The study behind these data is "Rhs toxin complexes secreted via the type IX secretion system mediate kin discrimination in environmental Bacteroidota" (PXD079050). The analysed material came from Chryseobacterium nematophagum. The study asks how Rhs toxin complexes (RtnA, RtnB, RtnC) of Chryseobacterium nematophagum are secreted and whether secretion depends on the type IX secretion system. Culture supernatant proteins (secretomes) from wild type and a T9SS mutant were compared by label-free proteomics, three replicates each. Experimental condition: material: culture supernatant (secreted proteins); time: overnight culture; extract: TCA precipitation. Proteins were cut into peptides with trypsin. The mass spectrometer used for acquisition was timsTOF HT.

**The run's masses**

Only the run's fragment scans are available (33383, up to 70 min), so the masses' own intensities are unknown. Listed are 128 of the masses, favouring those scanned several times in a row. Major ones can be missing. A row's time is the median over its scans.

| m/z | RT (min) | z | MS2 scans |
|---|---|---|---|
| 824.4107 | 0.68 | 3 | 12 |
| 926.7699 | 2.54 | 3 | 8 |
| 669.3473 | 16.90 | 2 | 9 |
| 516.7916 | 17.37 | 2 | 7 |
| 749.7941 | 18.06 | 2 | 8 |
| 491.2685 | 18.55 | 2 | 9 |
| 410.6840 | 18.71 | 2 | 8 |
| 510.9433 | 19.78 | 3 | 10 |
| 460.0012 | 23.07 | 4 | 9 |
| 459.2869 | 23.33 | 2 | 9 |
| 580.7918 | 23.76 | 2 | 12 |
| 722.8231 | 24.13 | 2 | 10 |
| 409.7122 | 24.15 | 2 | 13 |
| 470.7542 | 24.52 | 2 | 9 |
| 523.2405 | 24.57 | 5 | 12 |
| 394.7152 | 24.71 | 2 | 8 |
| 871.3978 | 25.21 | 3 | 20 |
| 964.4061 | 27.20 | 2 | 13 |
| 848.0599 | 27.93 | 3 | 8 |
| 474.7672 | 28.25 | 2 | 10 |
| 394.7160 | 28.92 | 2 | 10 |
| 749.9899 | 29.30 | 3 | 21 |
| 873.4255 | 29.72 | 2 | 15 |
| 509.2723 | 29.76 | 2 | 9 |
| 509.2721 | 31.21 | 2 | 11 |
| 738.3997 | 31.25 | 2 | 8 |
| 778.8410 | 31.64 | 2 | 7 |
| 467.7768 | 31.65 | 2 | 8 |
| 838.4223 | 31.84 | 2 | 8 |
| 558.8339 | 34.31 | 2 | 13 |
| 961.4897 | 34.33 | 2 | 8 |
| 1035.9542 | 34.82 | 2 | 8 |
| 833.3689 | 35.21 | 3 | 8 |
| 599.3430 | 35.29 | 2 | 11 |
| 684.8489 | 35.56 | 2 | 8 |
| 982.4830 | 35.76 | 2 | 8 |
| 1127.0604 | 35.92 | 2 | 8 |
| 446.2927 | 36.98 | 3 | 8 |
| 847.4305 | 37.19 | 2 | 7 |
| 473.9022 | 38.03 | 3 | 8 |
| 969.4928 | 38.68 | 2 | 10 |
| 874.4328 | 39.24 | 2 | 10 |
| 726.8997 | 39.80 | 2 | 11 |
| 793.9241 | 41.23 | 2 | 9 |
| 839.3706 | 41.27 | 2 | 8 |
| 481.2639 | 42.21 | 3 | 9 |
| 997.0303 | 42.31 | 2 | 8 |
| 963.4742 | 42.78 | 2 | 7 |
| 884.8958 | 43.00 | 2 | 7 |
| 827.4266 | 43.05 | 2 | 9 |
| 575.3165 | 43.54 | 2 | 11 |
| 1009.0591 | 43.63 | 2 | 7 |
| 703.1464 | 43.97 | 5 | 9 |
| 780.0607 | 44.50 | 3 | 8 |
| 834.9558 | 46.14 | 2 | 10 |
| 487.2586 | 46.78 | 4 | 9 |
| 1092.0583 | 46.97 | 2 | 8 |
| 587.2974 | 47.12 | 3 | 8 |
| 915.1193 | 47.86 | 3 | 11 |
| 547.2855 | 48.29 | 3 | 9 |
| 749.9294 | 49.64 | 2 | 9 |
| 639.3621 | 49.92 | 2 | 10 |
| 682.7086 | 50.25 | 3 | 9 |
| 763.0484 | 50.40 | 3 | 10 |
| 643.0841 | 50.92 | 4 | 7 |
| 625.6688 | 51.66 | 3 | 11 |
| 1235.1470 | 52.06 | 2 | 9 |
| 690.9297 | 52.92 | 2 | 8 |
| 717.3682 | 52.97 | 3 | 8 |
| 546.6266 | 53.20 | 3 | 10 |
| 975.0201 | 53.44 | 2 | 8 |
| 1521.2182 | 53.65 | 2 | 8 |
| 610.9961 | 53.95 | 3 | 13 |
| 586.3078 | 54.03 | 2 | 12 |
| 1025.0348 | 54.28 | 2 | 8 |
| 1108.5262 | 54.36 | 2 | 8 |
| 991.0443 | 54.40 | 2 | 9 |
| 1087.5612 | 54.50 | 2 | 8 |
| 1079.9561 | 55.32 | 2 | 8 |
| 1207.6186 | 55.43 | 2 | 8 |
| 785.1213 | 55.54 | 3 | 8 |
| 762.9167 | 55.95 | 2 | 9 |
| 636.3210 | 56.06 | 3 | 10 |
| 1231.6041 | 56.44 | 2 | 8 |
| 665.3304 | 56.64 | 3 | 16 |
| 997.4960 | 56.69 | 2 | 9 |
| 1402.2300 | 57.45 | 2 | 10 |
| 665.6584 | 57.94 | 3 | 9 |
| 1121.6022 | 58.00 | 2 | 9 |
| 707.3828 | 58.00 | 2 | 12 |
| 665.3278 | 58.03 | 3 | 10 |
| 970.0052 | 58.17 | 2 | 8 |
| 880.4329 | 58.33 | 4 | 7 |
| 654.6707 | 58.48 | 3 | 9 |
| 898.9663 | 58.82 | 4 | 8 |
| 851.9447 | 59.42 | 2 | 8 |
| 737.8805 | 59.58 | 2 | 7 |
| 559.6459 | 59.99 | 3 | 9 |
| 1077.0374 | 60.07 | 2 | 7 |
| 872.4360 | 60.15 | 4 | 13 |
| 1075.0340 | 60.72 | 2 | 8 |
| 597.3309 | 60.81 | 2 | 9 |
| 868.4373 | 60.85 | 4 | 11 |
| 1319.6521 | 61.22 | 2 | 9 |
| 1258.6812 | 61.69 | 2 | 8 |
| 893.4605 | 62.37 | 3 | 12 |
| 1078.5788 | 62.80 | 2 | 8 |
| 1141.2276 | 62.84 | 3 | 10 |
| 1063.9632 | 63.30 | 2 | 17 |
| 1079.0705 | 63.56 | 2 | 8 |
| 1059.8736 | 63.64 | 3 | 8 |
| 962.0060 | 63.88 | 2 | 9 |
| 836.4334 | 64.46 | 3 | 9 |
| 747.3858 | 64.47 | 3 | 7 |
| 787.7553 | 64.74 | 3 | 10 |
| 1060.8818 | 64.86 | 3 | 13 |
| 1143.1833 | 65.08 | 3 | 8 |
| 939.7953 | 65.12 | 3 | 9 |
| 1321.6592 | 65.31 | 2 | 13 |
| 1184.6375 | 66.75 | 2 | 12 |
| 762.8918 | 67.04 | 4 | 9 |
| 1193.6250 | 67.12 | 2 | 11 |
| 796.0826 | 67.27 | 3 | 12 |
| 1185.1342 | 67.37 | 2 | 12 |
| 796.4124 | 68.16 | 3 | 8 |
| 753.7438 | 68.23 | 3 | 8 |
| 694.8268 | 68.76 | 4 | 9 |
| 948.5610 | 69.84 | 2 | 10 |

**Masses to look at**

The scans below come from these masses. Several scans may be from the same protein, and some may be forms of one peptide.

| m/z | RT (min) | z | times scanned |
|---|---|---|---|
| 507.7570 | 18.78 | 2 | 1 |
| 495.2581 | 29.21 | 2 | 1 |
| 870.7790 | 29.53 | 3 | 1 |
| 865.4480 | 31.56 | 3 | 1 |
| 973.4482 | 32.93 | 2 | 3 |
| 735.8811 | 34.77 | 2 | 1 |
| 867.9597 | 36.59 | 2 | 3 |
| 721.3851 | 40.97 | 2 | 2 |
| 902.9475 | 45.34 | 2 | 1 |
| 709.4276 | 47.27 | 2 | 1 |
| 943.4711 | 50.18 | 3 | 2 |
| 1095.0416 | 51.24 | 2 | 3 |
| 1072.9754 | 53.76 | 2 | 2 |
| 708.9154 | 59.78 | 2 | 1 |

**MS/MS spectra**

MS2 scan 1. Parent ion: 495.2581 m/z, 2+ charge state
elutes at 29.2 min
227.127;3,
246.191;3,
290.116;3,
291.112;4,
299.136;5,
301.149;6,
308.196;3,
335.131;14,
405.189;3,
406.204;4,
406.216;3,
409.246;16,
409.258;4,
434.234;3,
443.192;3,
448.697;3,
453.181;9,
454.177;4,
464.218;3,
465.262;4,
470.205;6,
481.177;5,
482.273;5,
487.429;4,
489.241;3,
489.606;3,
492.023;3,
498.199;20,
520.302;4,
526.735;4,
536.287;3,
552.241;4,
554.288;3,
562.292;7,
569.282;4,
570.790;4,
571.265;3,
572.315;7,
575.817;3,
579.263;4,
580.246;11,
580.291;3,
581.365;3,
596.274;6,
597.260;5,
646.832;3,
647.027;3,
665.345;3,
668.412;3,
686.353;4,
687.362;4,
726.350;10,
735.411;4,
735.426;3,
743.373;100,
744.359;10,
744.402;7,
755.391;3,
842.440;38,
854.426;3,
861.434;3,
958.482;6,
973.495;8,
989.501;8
What it could be:
- FVGNYYVK - near certain
Annotated peaks:
| m/z | ion |
|---|---|
| 409.246 | y_3 |
| 498.199 | int GNYY |
| 572.315 | y_4 |
| 686.353 | y_5 |
| 726.350 | y_6-NH3 |
| 743.373 | y_6 |
| 842.440 | y_7 |

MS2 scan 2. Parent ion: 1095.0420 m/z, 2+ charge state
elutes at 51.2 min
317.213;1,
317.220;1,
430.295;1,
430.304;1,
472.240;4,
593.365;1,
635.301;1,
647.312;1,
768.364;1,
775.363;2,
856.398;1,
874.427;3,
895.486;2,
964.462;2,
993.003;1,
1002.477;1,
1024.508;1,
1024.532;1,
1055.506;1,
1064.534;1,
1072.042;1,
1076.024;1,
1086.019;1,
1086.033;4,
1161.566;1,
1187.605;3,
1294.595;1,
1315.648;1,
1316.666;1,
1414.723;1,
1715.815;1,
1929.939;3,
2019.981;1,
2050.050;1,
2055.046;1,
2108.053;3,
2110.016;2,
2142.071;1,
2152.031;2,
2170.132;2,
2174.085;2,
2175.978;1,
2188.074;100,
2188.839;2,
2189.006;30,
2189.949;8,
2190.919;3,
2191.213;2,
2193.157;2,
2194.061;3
What it could be:
- LGVDFDQVQYESNTYILGK - very likely
Annotated peaks:
| m/z | ion |
|---|---|
| 317.220 | y_3 |
| 430.304 | y_4 |
| 593.365 | y_5 |
| 647.312 | b_6 |
| 775.363 | b_7 |
| 874.427 | b_8 |
| 895.486 | y_8 |
| 1002.477 | b_9 |
| 1024.532 | y_9 |
| 1086.033 | precursor-H2O^2 |
| 1187.605 | y_10 |
| 1294.595 | b_11 |
| 1315.648 | y_11 |
| 1414.723 | y_12 |

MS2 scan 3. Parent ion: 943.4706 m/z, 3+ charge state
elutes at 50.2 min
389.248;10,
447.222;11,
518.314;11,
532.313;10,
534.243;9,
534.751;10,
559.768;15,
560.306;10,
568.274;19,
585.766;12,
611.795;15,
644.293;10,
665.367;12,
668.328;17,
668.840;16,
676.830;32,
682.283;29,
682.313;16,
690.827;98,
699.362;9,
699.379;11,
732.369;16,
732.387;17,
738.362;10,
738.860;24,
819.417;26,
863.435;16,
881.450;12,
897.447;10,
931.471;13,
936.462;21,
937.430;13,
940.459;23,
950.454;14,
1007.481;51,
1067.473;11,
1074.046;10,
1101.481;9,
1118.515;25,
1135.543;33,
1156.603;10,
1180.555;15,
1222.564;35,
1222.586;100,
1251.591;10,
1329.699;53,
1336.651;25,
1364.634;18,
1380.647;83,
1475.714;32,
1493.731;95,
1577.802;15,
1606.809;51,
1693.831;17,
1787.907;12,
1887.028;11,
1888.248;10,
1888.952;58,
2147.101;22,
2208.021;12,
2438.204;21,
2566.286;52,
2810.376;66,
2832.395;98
What it could be:
- FDQQYKQEIAELISQGMSEEQAKK - near certain
Annotated peaks:
| m/z | ion |
|---|---|
| 534.243 | b_8^2 |
| 559.768 | y_10-NH3^2 |
| 568.274 | y_10^2 |
| 611.795 | y_11^2 |
| 668.328 | y_12^2 |
| 682.283 | b_5 |
| 682.313 | b_11-NH3^2 |
| 690.827 | b_11^2 |
| 732.387 | y_6 |
| 738.362 | b_12-H2O^2 |
| 738.860 | b_12-NH3^2 |
| 819.417 | y_7 |
| 881.450 | y_16^2 |
| 950.454 | y_8 |
| 1007.481 | y_9 |
| 1067.473 | b_8 |
| 1074.046 | y_19^2 |
| 1118.515 | y_10-NH3 |
| 1135.543 | y_10 |
| 1180.555 | b_9 |
| 1222.564 | y_11 |
| 1251.591 | b_10 |
| 1380.647 | b_11 |
| 1475.714 | b_12-H2O |
| 1493.731 | b_12 |
| 1577.802 | y_14 |
| 1606.809 | b_13 |
| 1693.831 | b_14 |
| 2147.101 | y_19 |
| 2208.021 | b_19-H2O |
| 2438.204 | y_21 |
| 2566.286 | y_22 |

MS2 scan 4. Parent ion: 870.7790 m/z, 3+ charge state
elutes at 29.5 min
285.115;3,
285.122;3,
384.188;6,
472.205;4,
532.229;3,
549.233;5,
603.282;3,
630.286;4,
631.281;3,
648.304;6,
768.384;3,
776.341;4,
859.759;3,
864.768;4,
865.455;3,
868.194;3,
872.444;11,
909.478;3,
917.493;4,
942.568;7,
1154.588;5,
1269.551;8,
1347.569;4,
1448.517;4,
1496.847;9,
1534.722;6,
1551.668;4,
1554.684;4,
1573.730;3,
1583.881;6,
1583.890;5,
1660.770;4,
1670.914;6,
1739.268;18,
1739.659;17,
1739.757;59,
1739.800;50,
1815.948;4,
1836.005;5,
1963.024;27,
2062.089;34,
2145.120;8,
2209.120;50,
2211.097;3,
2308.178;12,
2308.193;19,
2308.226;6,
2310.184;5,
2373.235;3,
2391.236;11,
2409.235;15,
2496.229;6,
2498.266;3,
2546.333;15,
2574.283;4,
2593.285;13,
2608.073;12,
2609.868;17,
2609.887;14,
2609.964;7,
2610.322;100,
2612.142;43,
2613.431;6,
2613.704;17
What it could be:
- NSTVM[+15.9949]VEYSSPNTNKPLHLGHIR - near certain
Annotated peaks:
| m/z | ion |
|---|---|
| 285.122 | b_3-H2O |
| 384.188 | b_4-H2O |
| 549.233 | b_5 |
| 630.286 | b_6-H2O |
| 631.281 | b_6-NH3 |
| 648.304 | b_6 |
| 864.768 | precursor-H2O^3 |
| 917.493 | y_16^2 |
| 942.568 | y_8 |
| 1496.847 | y_13 |
| 1583.881 | y_14 |
| 1670.914 | y_15 |
| 1963.024 | y_17 |
| 2062.089 | y_18 |
| 2145.120 | y_19-CH4SO |
| 2209.120 | y_19 |
| 2308.193 | y_20 |
| 2391.236 | y_21-H2O |
| 2409.235 | y_21 |
| 2610.322 | precursor |

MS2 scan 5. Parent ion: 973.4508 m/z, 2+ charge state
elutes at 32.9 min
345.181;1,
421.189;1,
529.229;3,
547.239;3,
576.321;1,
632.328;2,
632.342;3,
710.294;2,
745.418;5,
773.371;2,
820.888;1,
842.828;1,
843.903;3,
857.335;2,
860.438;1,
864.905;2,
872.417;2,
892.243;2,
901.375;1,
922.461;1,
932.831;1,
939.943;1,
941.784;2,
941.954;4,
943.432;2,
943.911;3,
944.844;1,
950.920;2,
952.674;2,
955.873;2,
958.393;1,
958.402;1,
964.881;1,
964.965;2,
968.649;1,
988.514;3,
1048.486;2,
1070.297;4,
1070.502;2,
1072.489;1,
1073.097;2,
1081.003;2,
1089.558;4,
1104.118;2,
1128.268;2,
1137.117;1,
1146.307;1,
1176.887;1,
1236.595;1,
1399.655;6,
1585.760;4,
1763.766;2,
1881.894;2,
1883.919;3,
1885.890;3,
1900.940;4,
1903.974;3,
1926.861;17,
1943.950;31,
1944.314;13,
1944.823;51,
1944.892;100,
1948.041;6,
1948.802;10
What it could be:
- SDGTSVYM[+15.9949]TQDLGTAVER - very likely
Annotated peaks:
| m/z | ion |
|---|---|
| 529.229 | b_6-H2O |
| 547.239 | b_6 |
| 632.342 | y_6 |
| 710.294 | b_7 |
| 745.418 | y_7 |
| 843.903 | y_15^2 |
| 857.335 | b_8 |
| 860.438 | y_8 |
| 872.417 | y_16^2 |
| 958.393 | b_9 |
| 988.514 | y_9 |
| 1089.558 | y_10 |
| 1236.595 | y_11 |
| 1399.655 | y_12 |
| 1585.760 | y_14 |

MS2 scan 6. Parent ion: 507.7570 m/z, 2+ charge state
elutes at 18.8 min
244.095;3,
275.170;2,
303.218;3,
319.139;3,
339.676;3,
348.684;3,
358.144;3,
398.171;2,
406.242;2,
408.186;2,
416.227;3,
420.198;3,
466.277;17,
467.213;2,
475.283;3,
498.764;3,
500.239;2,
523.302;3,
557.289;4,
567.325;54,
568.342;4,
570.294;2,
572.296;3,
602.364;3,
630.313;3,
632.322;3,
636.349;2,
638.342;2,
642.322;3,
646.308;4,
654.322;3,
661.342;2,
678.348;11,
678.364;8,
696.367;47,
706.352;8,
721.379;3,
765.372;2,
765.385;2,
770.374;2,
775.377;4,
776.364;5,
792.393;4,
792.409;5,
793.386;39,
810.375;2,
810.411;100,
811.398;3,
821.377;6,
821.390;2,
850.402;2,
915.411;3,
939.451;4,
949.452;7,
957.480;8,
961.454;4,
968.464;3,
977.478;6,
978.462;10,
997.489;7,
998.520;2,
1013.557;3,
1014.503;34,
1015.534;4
What it could be:
- GFNETYKR - near certain
Annotated peaks:
| m/z | ion |
|---|---|
| 244.095 | int NE |
| 303.218 | y_2 |
| 319.139 | b_3 |
| 348.684 | y_5^2 |
| 466.277 | y_3 |
| 567.325 | y_4 |
| 678.364 | y_5-H2O |
| 696.367 | y_5 |
| 792.393 | y_6-H2O |
| 793.386 | y_6-NH3 |
| 810.411 | y_6 |
| 957.480 | y_7 |
| 1014.503 | precursor |

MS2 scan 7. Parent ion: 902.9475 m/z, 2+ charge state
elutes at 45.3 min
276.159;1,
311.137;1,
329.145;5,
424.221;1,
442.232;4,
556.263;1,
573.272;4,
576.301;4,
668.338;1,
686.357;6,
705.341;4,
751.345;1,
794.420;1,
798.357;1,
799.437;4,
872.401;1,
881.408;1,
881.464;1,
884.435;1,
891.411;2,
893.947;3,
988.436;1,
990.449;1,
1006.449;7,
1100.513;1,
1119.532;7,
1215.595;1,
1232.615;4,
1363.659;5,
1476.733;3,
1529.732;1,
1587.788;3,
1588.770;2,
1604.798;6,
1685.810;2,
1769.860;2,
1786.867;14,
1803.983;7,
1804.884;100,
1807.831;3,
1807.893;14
What it could be:
- EAQIMLLDWEKGDEK - near certain
Annotated peaks:
| m/z | ion |
|---|---|
| 276.159 | y_2 |
| 311.137 | b_3-H2O |
| 329.145 | b_3 |
| 424.221 | b_4-H2O |
| 442.232 | b_4 |
| 573.272 | b_5 |
| 576.301 | y_5 |
| 668.338 | b_6-H2O |
| 686.357 | b_6 |
| 705.341 | y_6 |
| 799.437 | b_7 |
| 891.411 | y_7 |
| 893.947 | precursor-H2O^2 |
| 988.436 | y_8-H2O |
| 1006.449 | y_8 |
| 1119.532 | y_9 |
| 1215.595 | y_10-NH3 |
| 1232.615 | y_10 |
| 1363.659 | y_11 |
| 1476.733 | y_12 |
| 1529.732 | b_13 |
| 1587.788 | y_13-NH3 |
| 1604.798 | y_13 |
| 1804.884 | precursor |

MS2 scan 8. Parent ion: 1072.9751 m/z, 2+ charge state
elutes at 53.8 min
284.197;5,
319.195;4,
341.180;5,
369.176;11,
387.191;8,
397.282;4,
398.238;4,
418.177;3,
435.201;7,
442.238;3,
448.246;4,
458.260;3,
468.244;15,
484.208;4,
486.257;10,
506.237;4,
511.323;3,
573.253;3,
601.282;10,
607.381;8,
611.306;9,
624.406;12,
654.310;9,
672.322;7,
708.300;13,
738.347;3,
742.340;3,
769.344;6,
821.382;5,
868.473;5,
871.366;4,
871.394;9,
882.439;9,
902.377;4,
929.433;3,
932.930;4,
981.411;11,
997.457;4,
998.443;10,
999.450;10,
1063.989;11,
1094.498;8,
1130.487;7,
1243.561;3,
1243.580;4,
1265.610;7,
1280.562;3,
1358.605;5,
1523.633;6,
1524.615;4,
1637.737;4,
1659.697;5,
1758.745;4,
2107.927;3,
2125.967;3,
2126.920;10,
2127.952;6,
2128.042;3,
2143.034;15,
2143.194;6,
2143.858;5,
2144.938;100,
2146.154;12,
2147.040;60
What it could be:
- EGTVVDADDLMQEMYETAK - near certain
Annotated peaks:
| m/z | ion |
|---|---|
| 319.195 | y_3 |
| 369.176 | b_4-H2O |
| 387.191 | b_4 |
| 448.246 | y_4 |
| 458.260 | a_5 |
| 468.244 | b_5-H2O |
| 486.257 | b_5 |
| 601.282 | b_6 |
| 611.306 | y_5 |
| 654.310 | b_7-H2O |
| 672.322 | b_7 |
| 742.340 | y_6 |
| 769.344 | b_8-H2O |
| 871.366 | y_15-NH3^2 |
| 871.394 | y_7 |
| 902.377 | b_9 |
| 929.433 | y_16^2 |
| 997.457 | b_10-H2O |
| 999.450 | y_8 |
| 1130.487 | y_9 |
| 1243.561 | y_10 |
| 1358.605 | y_11 |
| 1659.697 | y_14 |
| 1758.745 | y_15 |
| 2144.938 | precursor |

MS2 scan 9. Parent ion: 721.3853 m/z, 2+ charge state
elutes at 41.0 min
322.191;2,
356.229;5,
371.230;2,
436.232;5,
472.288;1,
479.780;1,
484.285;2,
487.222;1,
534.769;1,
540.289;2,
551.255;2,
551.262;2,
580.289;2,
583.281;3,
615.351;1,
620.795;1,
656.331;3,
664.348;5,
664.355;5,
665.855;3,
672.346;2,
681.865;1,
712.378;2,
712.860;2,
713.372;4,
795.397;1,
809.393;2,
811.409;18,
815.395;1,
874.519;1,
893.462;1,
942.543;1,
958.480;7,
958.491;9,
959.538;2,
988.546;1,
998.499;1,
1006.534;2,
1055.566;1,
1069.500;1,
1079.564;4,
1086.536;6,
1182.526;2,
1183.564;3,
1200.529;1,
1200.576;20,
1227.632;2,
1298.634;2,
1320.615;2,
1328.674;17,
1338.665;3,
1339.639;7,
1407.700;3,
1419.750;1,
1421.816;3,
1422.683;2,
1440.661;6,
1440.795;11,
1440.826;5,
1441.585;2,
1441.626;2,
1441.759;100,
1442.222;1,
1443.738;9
What it could be:
- IKNQFFLDNFR - near certain
Annotated peaks:
| m/z | ion |
|---|---|
| 322.191 | y_2 |
| 356.229 | b_3 |
| 436.232 | y_3 |
| 484.285 | b_4 |
| 534.769 | y_8-H2O^2 |
| 551.255 | y_4 |
| 656.331 | y_10-NH3^2 |
| 664.348 | y_5 |
| 712.378 | precursor-H2O^2 |
| 712.860 | precursor-NH3^2 |
| 811.409 | y_6 |
| 958.480 | y_7 |
| 1006.534 | b_8 |
| 1069.500 | y_8-NH3 |
| 1086.536 | y_8 |
| 1183.564 | y_9-NH3 |
| 1200.576 | y_9 |
| 1328.674 | y_10 |
| 1441.759 | precursor |

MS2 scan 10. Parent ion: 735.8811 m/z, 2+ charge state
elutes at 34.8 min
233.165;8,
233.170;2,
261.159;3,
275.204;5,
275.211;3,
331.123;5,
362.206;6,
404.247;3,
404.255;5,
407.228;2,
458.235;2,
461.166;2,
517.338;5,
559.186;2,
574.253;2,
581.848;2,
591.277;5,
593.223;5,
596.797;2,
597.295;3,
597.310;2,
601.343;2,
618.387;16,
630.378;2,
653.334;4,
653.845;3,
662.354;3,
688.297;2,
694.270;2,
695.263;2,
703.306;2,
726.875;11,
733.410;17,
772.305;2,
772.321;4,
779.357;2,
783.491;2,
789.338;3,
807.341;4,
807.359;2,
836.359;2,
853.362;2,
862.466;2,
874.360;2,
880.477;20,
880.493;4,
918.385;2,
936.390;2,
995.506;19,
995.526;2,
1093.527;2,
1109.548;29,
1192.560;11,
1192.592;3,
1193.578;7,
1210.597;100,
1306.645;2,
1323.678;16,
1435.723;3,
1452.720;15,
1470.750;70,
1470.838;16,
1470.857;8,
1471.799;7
What it could be:
- FITNDFDTIEKK - near certain
Annotated peaks:
| m/z | ion |
|---|---|
| 233.165 | a_2 |
| 261.159 | b_2 |
| 275.211 | y_2 |
| 331.123 | int TND |
| 362.206 | b_3 |
| 404.247 | y_3 |
| 458.235 | b_4-H2O |
| 517.338 | y_4 |
| 574.253 | b_5-NH3 |
| 591.277 | b_5 |
| 596.797 | y_10-H2O^2 |
| 597.295 | y_10-NH3^2 |
| 618.387 | y_5 |
| 653.334 | y_11-H2O^2 |
| 662.354 | y_11^2 |
| 726.875 | precursor-H2O^2 |
| 733.410 | y_6 |
| 836.359 | b_7-NH3 |
| 853.362 | b_7 |
| 862.466 | y_7-H2O |
| 880.477 | y_7 |
| 995.506 | y_8 |
| 1109.548 | y_9 |
| 1192.592 | y_10-H2O |
| 1193.578 | y_10-NH3 |
| 1210.597 | y_10 |
| 1306.645 | b_11-H2O |
| 1323.678 | y_11 |
| 1470.750 | precursor |

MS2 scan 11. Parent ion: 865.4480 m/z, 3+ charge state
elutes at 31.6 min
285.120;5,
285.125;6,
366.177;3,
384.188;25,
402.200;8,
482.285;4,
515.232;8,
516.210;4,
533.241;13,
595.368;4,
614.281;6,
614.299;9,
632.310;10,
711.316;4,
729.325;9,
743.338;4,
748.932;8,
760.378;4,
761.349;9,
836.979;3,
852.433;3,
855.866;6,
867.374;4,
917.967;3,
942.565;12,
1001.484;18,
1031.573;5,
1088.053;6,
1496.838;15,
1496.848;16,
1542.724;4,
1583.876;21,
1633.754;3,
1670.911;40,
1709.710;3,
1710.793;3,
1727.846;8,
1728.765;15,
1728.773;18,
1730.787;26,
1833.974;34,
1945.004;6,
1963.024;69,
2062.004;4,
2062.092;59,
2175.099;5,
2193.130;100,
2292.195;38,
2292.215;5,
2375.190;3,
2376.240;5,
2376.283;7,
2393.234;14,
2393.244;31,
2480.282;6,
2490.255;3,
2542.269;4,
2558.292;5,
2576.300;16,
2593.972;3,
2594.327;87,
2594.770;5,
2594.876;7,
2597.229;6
Against scan 4, the neutral mass is about 15.99 Da lighter. Recurring here: that scan's y_8, y_13, y_14, y_15, y_17 and y_18. Shifted by that mass: that scan's b_5 to 533.241, b_6 to 632.310, y_19 to 2193.130, y_20 to 2292.195, y_21 to 2393.244.
What it could be:
- NSTVMVEYSSPNTNKPLHLGHIR - near certain
Annotated peaks:
| m/z | ion |
|---|---|
| 285.120 | b_3-H2O |
| 384.188 | b_4-H2O |
| 402.200 | b_4 |
| 482.285 | y_4 |
| 515.232 | b_5-H2O |
| 516.210 | b_5-NH3 |
| 533.241 | b_5 |
| 595.368 | y_5 |
| 614.299 | b_6-H2O |
| 632.310 | b_6 |
| 743.338 | b_7-H2O |
| 748.932 | y_13^2 |
| 761.349 | b_7 |
| 942.565 | y_8 |
| 1088.053 | y_19-H2O^2 |
| 1496.848 | y_13 |
| 1583.876 | y_14 |
| 1670.911 | y_15 |
| 1833.974 | y_16 |
| 1945.004 | y_17-H2O |
| 1963.024 | y_17 |
| 2062.092 | y_18 |
| 2175.099 | y_19-H2O |
| 2193.130 | y_19 |
| 2292.195 | y_20 |
| 2376.240 | y_21-NH3 |
| 2393.244 | y_21 |
| 2480.282 | y_22 |
| 2594.327 | precursor |

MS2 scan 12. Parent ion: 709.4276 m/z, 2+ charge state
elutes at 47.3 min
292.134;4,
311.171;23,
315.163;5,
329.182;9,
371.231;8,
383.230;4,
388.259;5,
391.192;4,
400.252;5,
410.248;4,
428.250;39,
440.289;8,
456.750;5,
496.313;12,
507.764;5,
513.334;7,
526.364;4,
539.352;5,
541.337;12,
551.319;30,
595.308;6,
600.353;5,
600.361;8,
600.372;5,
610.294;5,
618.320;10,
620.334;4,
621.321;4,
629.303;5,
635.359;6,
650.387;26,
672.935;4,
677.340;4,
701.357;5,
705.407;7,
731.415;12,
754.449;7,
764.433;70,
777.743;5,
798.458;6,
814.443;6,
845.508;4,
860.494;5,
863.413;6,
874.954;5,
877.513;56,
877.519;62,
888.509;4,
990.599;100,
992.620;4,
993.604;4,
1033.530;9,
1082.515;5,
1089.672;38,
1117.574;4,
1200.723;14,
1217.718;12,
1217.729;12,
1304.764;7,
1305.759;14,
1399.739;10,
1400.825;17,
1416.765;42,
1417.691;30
What it could be:
- LSQVILNVYQLK - near certain
Annotated peaks:
| m/z | ion |
|---|---|
| 311.171 | b_3-H2O |
| 329.182 | b_3 |
| 371.231 | y_3-NH3 |
| 388.259 | y_3 |
| 428.250 | b_4 |
| 440.289 | int VILN |
| 541.337 | b_5 |
| 551.319 | y_4 |
| 650.387 | y_5 |
| 764.433 | y_6 |
| 860.494 | y_7-NH3 |
| 877.513 | y_7 |
| 990.599 | y_8 |
| 1089.672 | y_9 |
| 1217.729 | y_10 |
| 1304.764 | y_11 |

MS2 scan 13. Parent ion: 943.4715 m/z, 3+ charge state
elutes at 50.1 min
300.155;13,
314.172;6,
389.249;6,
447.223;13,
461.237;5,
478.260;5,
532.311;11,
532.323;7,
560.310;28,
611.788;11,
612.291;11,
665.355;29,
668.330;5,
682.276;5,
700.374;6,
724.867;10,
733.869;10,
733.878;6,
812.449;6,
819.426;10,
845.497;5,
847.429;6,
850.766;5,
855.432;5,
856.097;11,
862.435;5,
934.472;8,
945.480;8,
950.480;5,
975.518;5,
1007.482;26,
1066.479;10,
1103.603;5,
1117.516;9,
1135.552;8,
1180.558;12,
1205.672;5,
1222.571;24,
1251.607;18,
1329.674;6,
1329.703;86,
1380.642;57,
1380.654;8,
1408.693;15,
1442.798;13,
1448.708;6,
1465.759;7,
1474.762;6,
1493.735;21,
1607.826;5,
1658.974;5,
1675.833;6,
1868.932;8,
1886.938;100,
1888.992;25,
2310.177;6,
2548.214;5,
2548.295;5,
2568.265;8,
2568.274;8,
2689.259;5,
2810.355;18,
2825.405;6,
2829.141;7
Same precursor as scan 3 and at about the same time. Shared peaks include scan 3's b_11, b_12, y_7, y_9, y_10, y_11, y_11^2 and y_12^2.
What it could be:
- FDQQYKQEIAELISQGMSEEQAKK - very likely
Annotated peaks:
| m/z | ion |
|---|---|
| 314.172 | int EIA |
| 611.788 | y_11^2 |
| 612.291 | y_11^2 isotope |
| 668.330 | y_12^2 |
| 682.276 | b_5 |
| 724.867 | y_13^2 |
| 819.426 | y_7 |
| 847.429 | b_14^2 |
| 856.097 | y_22^3 |
| 950.480 | y_8 |
| 1007.482 | y_9 |
| 1117.516 | y_10-H2O |
| 1135.552 | y_10 |
| 1180.558 | b_9 |
| 1222.571 | y_11 |
| 1251.607 | b_10 |
| 1380.642 | b_11 |
| 1493.735 | b_12 |
| 1675.833 | b_14-H2O |
| 2310.177 | y_20 |
| 2548.295 | y_22-H2O |

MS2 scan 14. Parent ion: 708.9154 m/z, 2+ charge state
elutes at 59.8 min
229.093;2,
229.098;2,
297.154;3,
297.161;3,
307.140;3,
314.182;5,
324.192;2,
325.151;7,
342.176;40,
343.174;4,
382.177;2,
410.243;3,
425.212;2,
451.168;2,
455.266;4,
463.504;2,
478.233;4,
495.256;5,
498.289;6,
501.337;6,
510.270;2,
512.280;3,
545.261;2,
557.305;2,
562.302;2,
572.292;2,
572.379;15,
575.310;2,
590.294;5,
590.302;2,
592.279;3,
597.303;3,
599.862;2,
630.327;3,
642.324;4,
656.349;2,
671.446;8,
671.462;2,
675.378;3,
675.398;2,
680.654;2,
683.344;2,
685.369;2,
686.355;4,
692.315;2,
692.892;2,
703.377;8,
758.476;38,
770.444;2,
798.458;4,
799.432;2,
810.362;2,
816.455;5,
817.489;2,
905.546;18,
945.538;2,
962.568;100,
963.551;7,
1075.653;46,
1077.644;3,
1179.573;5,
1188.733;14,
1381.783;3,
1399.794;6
What it could be:
- NNLLGFSVAQILK - near certain
Annotated peaks:
| m/z | ion |
|---|---|
| 229.093 | b_2 |
| 314.182 | a_3 |
| 325.151 | b_3-NH3 |
| 342.176 | b_3 |
| 455.266 | b_4 |
| 495.256 | b_5-NH3 |
| 501.337 | y_4 |
| 512.280 | b_5 |
| 572.379 | y_5 |
| 642.324 | b_6-NH3 |
| 671.446 | y_6 |
| 758.476 | y_7 |
| 905.546 | y_8 |
| 945.538 | y_9-NH3 |
| 962.568 | y_9 |
| 1075.653 | y_10 |
| 1188.733 | y_11 |

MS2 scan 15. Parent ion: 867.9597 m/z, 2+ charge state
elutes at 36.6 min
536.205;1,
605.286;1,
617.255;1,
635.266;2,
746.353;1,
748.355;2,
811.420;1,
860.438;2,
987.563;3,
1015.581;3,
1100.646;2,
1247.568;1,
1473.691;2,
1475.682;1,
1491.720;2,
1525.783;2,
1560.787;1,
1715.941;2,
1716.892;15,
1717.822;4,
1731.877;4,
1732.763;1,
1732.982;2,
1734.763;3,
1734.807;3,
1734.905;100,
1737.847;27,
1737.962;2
What it could be:
- EAGYDVIKTQIINDR - very likely
Annotated peaks:
| m/z | ion |
|---|---|
| 536.205 | b_5 |
| 617.255 | b_6-H2O |
| 635.266 | b_6 |
| 748.355 | b_7 |
| 987.563 | y_8 |
| 1100.646 | y_9 |
| 1560.787 | b_14 |
| 1734.905 | precursor |

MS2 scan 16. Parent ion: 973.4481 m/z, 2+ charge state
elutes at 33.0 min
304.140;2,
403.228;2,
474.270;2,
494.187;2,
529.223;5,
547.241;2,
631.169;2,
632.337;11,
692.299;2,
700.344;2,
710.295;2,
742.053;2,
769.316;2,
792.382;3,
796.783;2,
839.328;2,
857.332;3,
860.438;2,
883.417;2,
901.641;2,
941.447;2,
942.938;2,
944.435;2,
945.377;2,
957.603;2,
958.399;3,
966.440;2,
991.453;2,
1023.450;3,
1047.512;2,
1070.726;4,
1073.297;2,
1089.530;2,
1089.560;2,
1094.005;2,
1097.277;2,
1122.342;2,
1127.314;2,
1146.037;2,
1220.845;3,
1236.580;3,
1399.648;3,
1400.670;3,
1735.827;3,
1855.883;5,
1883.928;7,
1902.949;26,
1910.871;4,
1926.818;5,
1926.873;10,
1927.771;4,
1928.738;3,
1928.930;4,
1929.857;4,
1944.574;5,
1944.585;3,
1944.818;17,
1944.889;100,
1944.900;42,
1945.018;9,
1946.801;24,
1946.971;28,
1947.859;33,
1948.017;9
The same precursor as scan 5 and at about the same time. Shared peaks include that scan's b_7, b_8, b_9, y_6, y_8, y_10, y_11 and y_12.
What it could be:
- SDGTSVYM[+15.9949]TQDLGTAVER - very likely
Annotated peaks:
| m/z | ion |
|---|---|
| 403.228 | y_3 |
| 474.270 | y_4 |
| 529.223 | b_6-H2O |
| 547.241 | b_6 |
| 632.337 | y_6 |
| 692.299 | b_7-H2O |
| 710.295 | b_7 |
| 839.328 | b_8-H2O |
| 857.332 | b_8 |
| 860.438 | y_8 |
| 941.447 | precursor-CH4SO^2 |
| 958.399 | b_9 |
| 1089.560 | y_10 |
| 1236.580 | y_11 |
| 1399.648 | y_12 |

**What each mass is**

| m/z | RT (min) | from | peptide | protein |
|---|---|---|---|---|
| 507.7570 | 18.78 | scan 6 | GFNETYKR | argS |
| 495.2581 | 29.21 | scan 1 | FVGNYYVK | argS |
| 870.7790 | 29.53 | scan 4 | NSTVM[+15.9949]VEYSSPNTNKPLHLGHIR | argS |
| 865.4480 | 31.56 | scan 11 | NSTVMVEYSSPNTNKPLHLGHIR | argS |
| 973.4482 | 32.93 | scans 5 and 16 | SDGTSVYM[+15.9949]TQDLGTAVER | argS |
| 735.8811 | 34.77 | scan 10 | FITNDFDTIEKK | argS |
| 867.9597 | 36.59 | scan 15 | EAGYDVIKTQIINDR | argS |
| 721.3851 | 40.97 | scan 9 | IKNQFFLDNFR | argS |
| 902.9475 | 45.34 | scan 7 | EAQIMLLDWEKGDEK | argS |
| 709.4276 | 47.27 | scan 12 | LSQVILNVYQLK | argS |
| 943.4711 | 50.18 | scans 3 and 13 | FDQQYKQEIAELISQGMSEEQAKK | argS |
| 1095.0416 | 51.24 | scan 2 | LGVDFDQVQYESNTYILGK | argS |
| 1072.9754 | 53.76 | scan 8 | EGTVVDADDLMQEMYETAK | argS |
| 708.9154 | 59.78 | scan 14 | NNLLGFSVAQILK | argS |

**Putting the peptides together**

- Scans 1, 2, 3, 4, 5, 6, 7, 8, 9, 10, 11, 12, 13, 14, 15 and 16: 13 peptides of Arginine--tRNA ligase (argS, A0A3M7L5K2). These scans cover residues 11-22, 86-159, 189-220, 227-241, 256-282, 319-336 and 394-412 of its 588 residues.